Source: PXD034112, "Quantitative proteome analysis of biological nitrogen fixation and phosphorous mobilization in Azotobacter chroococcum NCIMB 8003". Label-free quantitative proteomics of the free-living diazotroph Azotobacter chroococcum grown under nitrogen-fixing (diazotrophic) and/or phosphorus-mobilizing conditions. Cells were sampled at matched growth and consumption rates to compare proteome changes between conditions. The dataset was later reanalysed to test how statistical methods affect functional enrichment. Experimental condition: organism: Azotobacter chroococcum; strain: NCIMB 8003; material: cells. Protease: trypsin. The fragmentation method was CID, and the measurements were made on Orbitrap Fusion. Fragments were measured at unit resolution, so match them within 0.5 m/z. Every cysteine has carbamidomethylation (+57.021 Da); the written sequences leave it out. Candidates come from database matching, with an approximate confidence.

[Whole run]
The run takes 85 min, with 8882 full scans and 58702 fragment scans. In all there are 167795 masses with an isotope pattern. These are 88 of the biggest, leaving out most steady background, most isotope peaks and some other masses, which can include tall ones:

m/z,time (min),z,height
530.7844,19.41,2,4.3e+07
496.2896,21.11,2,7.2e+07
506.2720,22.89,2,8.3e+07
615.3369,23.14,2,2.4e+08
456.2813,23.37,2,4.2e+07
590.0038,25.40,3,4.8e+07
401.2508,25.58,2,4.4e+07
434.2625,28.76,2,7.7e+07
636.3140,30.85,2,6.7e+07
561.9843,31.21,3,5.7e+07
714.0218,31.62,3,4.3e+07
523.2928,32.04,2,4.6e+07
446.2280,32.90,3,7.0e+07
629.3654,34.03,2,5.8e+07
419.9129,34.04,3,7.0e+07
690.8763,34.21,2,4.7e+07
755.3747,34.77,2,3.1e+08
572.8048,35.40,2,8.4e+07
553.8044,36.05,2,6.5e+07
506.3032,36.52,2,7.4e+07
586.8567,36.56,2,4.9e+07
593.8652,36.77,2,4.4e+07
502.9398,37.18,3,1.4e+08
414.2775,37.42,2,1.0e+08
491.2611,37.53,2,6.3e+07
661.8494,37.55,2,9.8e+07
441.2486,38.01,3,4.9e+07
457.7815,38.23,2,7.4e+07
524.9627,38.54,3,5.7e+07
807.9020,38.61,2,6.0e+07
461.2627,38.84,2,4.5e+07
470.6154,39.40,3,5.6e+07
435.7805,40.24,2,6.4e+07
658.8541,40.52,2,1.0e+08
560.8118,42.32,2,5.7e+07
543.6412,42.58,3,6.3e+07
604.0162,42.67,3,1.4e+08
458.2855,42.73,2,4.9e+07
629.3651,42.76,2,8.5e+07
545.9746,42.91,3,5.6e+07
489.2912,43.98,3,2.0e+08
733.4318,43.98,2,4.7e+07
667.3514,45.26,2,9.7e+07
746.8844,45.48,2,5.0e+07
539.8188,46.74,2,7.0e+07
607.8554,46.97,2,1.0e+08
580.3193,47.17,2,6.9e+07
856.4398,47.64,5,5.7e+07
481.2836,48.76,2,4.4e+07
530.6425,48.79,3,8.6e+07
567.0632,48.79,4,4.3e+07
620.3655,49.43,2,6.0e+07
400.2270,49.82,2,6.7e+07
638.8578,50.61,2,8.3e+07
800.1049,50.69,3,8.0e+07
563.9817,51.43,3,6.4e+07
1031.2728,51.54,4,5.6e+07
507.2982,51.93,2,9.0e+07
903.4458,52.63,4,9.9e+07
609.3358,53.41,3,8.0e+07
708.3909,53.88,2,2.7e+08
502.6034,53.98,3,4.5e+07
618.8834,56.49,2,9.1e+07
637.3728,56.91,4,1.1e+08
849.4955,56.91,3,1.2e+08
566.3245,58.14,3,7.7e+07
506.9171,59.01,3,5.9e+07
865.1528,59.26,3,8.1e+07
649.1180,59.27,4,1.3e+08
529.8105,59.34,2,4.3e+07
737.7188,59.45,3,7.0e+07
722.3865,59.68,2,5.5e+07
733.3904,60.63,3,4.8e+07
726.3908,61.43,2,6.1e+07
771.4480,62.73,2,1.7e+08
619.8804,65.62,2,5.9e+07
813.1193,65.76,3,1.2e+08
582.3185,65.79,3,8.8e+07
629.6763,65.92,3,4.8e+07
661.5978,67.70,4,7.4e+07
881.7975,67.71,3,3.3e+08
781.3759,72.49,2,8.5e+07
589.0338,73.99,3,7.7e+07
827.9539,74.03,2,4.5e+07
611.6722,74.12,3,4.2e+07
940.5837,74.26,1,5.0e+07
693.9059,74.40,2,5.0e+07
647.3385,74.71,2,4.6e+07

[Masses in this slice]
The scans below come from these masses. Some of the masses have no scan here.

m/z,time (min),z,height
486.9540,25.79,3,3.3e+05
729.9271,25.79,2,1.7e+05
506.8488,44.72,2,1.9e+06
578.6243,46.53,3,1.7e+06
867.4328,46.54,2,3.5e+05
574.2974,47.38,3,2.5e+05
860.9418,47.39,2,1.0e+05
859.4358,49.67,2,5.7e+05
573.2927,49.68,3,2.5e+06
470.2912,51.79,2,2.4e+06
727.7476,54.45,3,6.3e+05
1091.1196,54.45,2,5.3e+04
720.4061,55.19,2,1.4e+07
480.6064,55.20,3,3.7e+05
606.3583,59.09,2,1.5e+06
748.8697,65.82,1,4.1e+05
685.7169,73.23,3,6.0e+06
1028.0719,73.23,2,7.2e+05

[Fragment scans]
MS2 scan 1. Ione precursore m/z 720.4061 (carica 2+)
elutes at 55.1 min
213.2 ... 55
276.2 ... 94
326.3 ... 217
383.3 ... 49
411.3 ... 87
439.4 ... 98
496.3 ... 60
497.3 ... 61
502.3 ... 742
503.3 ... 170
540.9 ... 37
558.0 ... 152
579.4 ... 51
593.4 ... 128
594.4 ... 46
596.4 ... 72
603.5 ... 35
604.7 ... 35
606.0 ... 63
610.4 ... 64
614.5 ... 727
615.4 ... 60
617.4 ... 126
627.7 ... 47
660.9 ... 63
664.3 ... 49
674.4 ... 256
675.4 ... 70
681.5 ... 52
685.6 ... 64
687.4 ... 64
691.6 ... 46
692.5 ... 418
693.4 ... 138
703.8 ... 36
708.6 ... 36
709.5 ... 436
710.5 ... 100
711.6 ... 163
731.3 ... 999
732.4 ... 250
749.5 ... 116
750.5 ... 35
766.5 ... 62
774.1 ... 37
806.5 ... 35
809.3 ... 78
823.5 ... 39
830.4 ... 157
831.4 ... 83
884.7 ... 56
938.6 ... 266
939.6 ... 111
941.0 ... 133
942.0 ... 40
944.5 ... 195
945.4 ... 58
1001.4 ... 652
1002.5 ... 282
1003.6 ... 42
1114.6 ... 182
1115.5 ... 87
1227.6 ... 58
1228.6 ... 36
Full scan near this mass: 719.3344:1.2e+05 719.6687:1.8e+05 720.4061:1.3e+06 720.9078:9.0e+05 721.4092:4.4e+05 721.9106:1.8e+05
Interpretation: VILIGNVGGDPETR 95%
Fragment matches: 276.2 is y2 +TR, 502.3 is y4 +PE, 617.4 is y5 +D, 674.4 is y6 +G, 731.3 is y7 +G, 830.4 is y8 +V, 944.5 is y9 +N, 1001.4 is y10 +G, 1114.6 is y11 +I, 558.0 is y11^2, 1227.6 is y12 +L, 614.5 is y12^2, 213.2 is b2 +VI, 326.3 is b3 +L, 439.4 is b4 +I, 496.3 is b5 +G, 610.4 is b6 +N, 709.5 is b7 +V, 766.5 is b8 +G, 823.5 is b9 +G, 938.6 is b10 +D, 593.4 is b6-NH3, 691.6 is b7-H2O, 692.5 is b7-NH3, 749.5 is b8-NH3, 806.5 is b9-NH3, 411.3 is a4, 681.5 is a7, 711.6 is parent-H2O^2, 503.3 is y4 13C, 594.4 is b6-NH3 13C, 675.4 is y6 13C, 693.4 is b7-NH3 13C, 710.5 is b7 13C, 732.4 is y7 13C, 750.5 is b8-NH3 13C, 831.4 is y8 13C, 939.6 is b10 13C, 945.4 is y9 13C, 1002.5 is y10 13C, 1115.5 is y11 13C, 1228.6 is y12 13C

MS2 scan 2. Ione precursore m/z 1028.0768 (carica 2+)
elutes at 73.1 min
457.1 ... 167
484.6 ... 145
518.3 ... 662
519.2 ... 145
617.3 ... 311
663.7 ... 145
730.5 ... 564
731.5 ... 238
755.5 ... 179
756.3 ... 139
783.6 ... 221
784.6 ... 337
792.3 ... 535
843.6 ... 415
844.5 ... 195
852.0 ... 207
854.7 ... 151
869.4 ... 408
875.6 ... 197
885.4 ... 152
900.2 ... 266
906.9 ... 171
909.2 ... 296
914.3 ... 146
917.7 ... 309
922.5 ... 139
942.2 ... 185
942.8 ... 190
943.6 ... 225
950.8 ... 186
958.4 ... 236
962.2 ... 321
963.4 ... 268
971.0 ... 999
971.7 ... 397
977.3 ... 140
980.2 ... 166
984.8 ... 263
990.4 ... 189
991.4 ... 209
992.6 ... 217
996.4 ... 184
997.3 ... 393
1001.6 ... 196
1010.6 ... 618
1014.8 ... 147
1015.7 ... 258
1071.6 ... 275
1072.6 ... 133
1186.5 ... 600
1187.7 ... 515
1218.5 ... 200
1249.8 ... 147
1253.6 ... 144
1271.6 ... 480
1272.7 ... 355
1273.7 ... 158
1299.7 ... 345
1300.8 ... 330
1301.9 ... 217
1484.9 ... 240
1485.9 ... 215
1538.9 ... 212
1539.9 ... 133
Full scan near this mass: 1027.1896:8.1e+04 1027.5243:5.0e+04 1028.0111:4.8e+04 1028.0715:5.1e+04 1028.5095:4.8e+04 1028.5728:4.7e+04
Interpretation: DAGIDVGKIDEVILVGGQTR 99%
Fragment matches: 518.3 is y5, 617.3 is y6 +V, 730.5 is y7 +L, 843.6 is y8 +I, 1071.6 is y10 +EV, 1186.5 is y11 +D, 1299.7 is y12 +I, 1484.9 is y14 +GK, 971.0 is y19^2, 869.4 is b9, 519.2 is y5 13C, 731.5 is y7 13C, 844.5 is y8 13C, 1072.6 is y10 13C, 1187.7 is y11 13C, 1300.8 is y12 13C, 1485.9 is y14 13C

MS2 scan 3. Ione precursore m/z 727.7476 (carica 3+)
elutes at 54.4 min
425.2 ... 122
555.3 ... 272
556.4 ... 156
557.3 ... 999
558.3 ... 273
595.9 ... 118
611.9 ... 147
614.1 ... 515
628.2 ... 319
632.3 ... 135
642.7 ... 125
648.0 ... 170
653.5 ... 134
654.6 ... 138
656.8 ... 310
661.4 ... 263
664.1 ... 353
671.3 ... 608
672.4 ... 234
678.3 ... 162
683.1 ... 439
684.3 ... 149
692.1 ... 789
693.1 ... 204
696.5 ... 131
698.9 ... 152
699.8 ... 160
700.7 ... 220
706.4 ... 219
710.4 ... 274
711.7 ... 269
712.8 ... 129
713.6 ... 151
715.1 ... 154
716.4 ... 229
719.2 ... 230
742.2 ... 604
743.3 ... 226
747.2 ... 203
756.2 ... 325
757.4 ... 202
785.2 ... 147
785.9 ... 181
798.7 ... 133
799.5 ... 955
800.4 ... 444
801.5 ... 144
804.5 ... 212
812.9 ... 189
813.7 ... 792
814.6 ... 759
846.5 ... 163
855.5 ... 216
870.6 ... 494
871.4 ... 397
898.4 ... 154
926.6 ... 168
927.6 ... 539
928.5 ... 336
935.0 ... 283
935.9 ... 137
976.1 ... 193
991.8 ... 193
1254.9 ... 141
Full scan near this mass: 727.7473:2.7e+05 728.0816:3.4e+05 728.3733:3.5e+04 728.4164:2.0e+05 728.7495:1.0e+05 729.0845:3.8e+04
Interpretation: TVLQLGSGVTKGLGAGANPEVGR 99%
Fragment matches: 557.3 is y5, 671.3 is y6 +N, 799.5 is y8 +GA, 927.6 is y10 +GA, 664.1 is y14^2, 713.6 is y15^2 +V, 785.9 is y17^2 +SG, 935.0 is y20^2 +QLG, 555.3 is b5, 855.5 is b9, 628.2 is b13^2, 656.8 is b14^2 +G, 692.1 is b15^2 +A, 756.2 is b17^2 +GA, 812.9 is b18^2 +N, 425.2 is b4-NH3, 683.1 is b15-H2O^2, 742.2 is y7 or y16^2, 870.6 is y9 or y19^2, 558.3 is y5 13C, 672.4 is y6 13C, 800.4 is y8 13C, 928.5 is y10 13C

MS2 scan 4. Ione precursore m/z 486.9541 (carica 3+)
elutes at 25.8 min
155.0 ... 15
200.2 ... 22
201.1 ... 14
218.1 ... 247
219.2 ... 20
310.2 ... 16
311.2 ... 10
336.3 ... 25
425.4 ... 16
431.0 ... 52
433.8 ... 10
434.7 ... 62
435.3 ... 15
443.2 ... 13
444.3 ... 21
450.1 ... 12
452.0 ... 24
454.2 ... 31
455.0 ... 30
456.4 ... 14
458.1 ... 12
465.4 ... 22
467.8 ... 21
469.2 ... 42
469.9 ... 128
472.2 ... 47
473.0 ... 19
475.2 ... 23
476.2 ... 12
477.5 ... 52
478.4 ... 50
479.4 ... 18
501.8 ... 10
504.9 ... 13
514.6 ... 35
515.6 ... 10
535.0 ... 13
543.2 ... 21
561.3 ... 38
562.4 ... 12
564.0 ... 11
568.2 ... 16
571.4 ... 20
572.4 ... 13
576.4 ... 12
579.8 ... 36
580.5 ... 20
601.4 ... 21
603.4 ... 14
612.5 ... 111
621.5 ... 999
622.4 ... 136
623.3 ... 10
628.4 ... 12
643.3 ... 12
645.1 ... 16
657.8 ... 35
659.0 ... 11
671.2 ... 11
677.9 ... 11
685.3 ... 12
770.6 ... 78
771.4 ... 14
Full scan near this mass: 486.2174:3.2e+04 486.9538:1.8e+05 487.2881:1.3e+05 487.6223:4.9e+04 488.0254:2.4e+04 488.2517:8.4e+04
Interpretation: GSIVRGTVKEVDAK 99%
Fragment matches: 218.1 is y2 +AK, 561.3 is y5 +EVD, 601.4 is y11^2, 657.8 is y12^2 +I, 514.6 is b10^2, 621.5 is b12^2 +VD, 200.2 is y2-H2O, 612.5 is b12-H2O^2, 562.4 is y5 13C

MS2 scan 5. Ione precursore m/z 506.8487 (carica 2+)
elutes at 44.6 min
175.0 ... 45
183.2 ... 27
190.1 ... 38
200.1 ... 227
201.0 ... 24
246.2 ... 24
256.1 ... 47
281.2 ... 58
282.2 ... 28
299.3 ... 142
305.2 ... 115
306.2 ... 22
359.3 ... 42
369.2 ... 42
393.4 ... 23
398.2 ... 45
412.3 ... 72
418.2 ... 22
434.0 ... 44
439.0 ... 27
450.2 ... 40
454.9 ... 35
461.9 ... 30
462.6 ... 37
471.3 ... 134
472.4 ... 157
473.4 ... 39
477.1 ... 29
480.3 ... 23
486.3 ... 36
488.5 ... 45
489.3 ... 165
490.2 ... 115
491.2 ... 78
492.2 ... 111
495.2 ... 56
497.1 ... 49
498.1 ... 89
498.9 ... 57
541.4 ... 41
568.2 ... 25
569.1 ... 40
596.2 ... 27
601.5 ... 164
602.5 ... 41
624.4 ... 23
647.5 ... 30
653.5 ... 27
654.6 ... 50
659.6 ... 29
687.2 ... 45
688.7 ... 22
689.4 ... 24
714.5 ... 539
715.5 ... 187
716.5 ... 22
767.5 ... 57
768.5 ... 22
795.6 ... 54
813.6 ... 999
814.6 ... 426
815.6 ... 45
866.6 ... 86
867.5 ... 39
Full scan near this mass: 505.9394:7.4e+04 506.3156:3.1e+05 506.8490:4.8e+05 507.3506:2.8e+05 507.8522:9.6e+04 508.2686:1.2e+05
Interpretation: AKVIELLVK 75% or AKVIEILVK 25%
Leucine and isoleucine cannot be told apart here.
Fragment matches, taking the likeliest candidate: 246.2 is y2 +VK, 359.3 is y3 +L, 472.4 is y4 +L, 601.5 is y5 +E, 714.5 is y6 +I, 813.6 is y7 +V, 471.3 is y8^2 +K, 200.1 is b2 +AK, 299.3 is b3 +V, 412.3 is b4 +I, 541.4 is b5 +E, 654.6 is b6 +L, 767.5 is b7 +L, 866.6 is b8 +V, 795.6 is y7-H2O, 183.2 is b2-NH3, 281.2 is b3-H2O, 498.1 is parent-H2O^2, 473.4 is y4 13C, 602.5 is y5 13C, 715.5 is y6 13C, 768.5 is b7 13C, 814.6 is y7 13C, 867.5 is b8 13C

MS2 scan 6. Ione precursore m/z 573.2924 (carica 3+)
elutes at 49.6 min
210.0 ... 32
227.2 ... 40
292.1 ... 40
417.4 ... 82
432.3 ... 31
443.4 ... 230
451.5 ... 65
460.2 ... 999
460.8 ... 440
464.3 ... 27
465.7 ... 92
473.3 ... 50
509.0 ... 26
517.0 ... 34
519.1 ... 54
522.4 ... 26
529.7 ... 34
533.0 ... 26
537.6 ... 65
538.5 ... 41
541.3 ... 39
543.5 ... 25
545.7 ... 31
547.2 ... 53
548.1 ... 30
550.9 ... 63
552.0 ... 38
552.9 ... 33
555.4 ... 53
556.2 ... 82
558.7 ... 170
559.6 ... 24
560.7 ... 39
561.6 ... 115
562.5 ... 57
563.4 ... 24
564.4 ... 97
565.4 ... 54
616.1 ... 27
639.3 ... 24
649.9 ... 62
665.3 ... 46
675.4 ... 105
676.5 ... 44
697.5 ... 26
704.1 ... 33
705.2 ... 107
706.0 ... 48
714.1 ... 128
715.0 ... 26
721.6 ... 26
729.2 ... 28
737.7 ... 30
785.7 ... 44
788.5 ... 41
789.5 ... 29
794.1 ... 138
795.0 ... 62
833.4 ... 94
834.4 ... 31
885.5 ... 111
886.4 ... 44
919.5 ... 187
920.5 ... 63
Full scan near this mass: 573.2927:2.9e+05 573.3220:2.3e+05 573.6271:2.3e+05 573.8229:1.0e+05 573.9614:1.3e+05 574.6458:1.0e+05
Interpretation: MCQVKDAPIQDWVK 99%
Fragment matches: 432.3 is y3 +WVK, 547.2 is y4 +D, 675.4 is y5 +Q, 788.5 is y6 +I, 885.5 is y7 +P, 443.4 is y7^2, 649.9 is y11^2, 714.1 is y12^2 +Q, 794.1 is y13^2 +C, 292.1 is b2 +MC, 519.1 is b4 +QV, 833.4 is b7 +KDA, 417.4 is b7^2, 465.7 is b8^2 +P, 705.2 is y12-H2O^2 or y12-NH3^2, 676.5 is y5 13C, 834.4 is b7 13C, 886.4 is y7 13C

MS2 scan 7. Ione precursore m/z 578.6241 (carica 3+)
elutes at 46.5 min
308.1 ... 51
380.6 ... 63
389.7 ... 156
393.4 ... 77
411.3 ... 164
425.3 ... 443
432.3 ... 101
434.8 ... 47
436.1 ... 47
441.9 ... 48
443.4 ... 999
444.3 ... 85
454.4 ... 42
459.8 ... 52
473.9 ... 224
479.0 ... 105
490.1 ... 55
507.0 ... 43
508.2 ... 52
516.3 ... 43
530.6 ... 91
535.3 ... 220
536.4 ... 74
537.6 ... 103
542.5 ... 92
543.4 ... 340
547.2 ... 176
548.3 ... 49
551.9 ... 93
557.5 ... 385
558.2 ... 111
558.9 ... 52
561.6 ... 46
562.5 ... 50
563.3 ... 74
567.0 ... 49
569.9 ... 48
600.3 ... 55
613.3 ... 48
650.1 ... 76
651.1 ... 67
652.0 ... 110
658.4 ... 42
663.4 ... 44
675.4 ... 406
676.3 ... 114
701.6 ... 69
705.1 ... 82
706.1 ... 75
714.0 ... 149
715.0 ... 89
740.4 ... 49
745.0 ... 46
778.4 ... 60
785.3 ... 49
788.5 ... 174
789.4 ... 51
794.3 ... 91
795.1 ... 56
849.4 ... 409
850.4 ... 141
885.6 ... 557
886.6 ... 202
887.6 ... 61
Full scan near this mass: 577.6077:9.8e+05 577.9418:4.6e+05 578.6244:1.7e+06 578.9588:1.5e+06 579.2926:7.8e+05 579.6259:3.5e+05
Relative to scan 6, this peptide measures about 16.00 Da heavier. The peaks in common include scan 6's y3, y4, y5, y6, y7, y7^2, y11^2 and y12^2. Moved by the same mass, divided by the ion's charge: that scan's b2 to 308.1, b4 to 535.3, b7 to 849.4, b7^2 to 425.3, b8^2 to 473.9.
Interpretation: M(+15.99)CQVKDAPIQDWVK 99%
Fragment matches: 432.3 is y3 +WVK, 547.2 is y4 +D, 675.4 is y5 +Q, 788.5 is y6 +I, 885.6 is y7 +P, 443.4 is y7^2, 479.0 is y8^2 +A, 650.1 is y11^2 +VKD, 714.0 is y12^2 +Q, 308.1 is b2 +M(+15.99)C, 436.1 is b3 +Q, 535.3 is b4 +V, 663.4 is b5 +K, 778.4 is b6 +D, 389.7 is b6^2, 849.4 is b7 +A, 425.3 is b7^2, 473.9 is b8^2 +P, 530.6 is b9^2 +I, 652.0 is b11^2 +QD, 745.0 is b12^2 +W, 658.4 is y5-NH3, 705.1 is y12-H2O^2, 794.3 is b13^2 or y13^2, 548.3 is y4 13C, 676.3 is y5 13C, 789.4 is y6 13C, 850.4 is b7 13C, 886.6 is y7 13C

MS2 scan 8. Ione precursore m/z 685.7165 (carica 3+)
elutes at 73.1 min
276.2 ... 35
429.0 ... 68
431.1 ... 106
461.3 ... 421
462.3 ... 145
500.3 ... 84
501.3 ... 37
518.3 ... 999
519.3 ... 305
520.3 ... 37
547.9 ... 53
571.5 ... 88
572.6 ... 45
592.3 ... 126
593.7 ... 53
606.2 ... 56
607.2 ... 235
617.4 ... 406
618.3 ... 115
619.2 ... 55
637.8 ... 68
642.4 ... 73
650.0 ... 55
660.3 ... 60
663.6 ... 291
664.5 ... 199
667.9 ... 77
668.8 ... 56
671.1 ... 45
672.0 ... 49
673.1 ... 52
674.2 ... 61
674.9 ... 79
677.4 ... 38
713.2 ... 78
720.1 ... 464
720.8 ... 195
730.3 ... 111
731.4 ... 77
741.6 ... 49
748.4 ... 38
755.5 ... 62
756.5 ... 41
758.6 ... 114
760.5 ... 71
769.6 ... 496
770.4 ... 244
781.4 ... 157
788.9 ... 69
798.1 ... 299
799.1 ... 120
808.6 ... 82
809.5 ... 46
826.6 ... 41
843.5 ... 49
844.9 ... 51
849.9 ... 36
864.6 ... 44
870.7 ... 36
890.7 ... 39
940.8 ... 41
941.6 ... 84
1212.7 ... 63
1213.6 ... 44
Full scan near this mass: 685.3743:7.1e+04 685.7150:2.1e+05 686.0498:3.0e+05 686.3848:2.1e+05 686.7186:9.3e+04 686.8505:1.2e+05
The same neutral mass as scan 2, at another charge and at about the same time. Recurring here: scan 2's y5, y6, y7 and y8.
Interpretation: DAGIDVGKIDEVILVGGQTR 99%
Fragment matches: 276.2 is y2 +TR, 461.3 is y4 +GQ, 518.3 is y5 +G, 617.4 is y6 +V, 730.3 is y7 +L, 843.5 is y8 +I, 1212.7 is b12, 607.2 is b12^2, 663.6 is b13^2 +I, 720.1 is b14^2 +L, 769.6 is b15^2 +V, 798.1 is b16^2 +G, 890.7 is b18^2 +GQ, 500.3 is y5-H2O, 760.5 is b15-H2O^2, 462.3 is y4 13C, 519.3 is y5 13C, 618.3 is y6 13C, 1213.6 is b12 13C

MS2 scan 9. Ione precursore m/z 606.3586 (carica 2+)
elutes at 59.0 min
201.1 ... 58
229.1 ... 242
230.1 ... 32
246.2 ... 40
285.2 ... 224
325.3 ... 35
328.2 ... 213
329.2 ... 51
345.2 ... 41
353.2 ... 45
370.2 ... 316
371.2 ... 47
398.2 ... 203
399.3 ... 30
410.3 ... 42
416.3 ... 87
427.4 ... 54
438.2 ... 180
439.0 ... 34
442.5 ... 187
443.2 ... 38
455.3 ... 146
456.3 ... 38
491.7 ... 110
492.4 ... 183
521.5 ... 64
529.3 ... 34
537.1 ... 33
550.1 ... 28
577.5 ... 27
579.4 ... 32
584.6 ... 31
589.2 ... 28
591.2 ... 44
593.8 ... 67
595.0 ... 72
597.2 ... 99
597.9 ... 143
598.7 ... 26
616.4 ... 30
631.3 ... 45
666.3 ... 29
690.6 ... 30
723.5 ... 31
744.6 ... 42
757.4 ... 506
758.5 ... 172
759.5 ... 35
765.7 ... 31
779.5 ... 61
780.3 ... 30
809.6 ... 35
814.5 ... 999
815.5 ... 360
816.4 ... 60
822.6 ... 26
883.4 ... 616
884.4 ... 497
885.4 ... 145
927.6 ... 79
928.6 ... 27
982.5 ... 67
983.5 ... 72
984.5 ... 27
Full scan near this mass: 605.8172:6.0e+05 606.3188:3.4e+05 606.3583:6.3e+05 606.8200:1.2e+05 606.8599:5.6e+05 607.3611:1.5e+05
Interpretation: LGNIGPMLAVAR 99%
Fragment matches: 246.2 is y2 +AR, 345.2 is y3 +V, 416.3 is y4 +A, 529.3 is y5 +L, 757.4 is y7 +PM, 814.5 is y8 +G, 927.6 is y9 +I, 285.2 is b3 +LGN, 398.2 is b4 +I, 455.3 is b5 +G, 229.1 is y2-NH3, 328.2 is y3-NH3, 438.2 is b5-NH3, 666.3 is b7-NH3, 779.5 is b8-NH3, 427.4 is a5, 597.2 is parent-H2O^2, 439.0 is b5-NH3 13C, 456.3 is b5 13C, 758.5 is y7 13C, 780.3 is b8-NH3 13C, 815.5 is y8 13C, 928.6 is y9 13C

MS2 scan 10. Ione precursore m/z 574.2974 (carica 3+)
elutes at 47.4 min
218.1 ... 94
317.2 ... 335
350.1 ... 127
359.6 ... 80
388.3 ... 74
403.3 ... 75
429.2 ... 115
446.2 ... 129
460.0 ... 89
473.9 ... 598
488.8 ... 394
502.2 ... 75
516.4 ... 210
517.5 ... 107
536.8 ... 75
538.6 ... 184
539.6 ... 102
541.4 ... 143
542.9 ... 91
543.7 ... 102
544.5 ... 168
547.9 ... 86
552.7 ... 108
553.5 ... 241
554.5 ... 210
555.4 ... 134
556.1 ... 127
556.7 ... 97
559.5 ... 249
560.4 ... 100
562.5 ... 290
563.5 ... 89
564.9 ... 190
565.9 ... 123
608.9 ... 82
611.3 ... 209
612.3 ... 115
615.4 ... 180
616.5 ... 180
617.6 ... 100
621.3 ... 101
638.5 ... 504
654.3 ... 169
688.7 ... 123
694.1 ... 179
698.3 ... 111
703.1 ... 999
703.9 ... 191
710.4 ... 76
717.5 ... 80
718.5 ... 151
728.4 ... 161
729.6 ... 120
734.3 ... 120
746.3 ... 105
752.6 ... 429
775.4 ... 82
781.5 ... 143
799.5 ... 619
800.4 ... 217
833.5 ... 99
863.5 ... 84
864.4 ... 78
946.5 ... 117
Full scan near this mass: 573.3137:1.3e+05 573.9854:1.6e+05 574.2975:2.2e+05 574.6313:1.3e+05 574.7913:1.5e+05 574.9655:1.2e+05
Interpretation: CGVELSEIDSSGAKLR 99%
Fragment matches: 544.5 is y5, 718.5 is y7 +SS, 833.5 is y8 +D, 946.5 is y9 +I, 473.9 is y9^2, 538.6 is y10^2 +E, 638.5 is y12^2 +LS, 703.1 is y13^2 +E, 752.6 is y14^2 +V, 218.1 is b2 +CG, 317.2 is b3 +V, 446.2 is b4 +E, 559.5 is b5 +L, 775.4 is b7 +SE, 717.5 is b14^2, 541.4 is b5-H2O, 536.8 is b10-H2O^2, 560.4 is b5 13C

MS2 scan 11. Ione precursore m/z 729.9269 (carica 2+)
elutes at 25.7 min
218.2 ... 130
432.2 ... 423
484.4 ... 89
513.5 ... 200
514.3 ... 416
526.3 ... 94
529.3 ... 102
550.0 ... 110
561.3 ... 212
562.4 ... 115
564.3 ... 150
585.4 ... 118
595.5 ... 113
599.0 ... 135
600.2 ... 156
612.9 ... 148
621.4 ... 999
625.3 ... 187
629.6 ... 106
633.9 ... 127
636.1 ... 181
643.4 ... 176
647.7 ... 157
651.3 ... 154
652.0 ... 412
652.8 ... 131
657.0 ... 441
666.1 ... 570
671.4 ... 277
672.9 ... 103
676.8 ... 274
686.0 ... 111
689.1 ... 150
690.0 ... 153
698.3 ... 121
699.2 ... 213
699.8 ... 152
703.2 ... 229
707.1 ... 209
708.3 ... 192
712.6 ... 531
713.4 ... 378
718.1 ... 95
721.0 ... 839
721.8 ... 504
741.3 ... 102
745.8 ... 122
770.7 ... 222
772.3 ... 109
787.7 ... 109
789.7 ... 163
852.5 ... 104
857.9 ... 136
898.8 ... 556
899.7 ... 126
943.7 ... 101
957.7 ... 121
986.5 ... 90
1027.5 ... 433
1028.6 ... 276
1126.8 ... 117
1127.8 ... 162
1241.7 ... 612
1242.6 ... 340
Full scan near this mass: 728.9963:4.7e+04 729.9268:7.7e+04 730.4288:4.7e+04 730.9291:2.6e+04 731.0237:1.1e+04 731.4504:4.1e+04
Same neutral mass as scan 4, at another charge and at about the same time. The peaks in common include that scan's b10^2, b12^2, y2 and y5.
Interpretation: GSIVRGTVKEVDAK 99%
Fragment matches: 218.2 is y2 +AK, 432.2 is y4 +VD, 561.3 is y5 +E, 689.1 is y6 +K, 513.5 is b5, 671.4 is b7 +GT, 1027.5 is b10 +VKE, 514.3 is b10^2, 1126.8 is b11 +V, 1241.7 is b12 +D, 621.4 is b12^2, 657.0 is b13^2 +A, 721.0 is parent-H2O^2, 1028.6 is b10 13C, 1242.6 is b12 13C

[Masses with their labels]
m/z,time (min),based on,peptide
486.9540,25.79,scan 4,GSIVRGTVKEVDAK
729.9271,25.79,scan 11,GSIVRGTVKEVDAK
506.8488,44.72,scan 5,AKVIELLVK (I or L uncertain)
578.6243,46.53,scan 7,M(+15.99)CQVKDAPIQDWVK
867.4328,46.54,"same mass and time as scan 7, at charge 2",M(+15.99)CQVKDAPIQDWVK
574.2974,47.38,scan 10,CGVELSEIDSSGAKLR
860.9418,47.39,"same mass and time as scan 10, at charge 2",CGVELSEIDSSGAKLR
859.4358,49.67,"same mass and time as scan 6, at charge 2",MCQVKDAPIQDWVK
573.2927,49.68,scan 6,MCQVKDAPIQDWVK
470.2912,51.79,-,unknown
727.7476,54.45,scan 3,TVLQLGSGVTKGLGAGANPEVGR
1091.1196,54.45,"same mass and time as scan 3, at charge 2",TVLQLGSGVTKGLGAGANPEVGR
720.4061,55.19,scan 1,VILIGNVGGDPETR
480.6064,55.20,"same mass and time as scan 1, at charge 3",VILIGNVGGDPETR
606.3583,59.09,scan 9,LGNIGPMLAVAR
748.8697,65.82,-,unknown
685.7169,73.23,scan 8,DAGIDVGKIDEVILVGGQTR
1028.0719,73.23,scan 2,DAGIDVGKIDEVILVGGQTR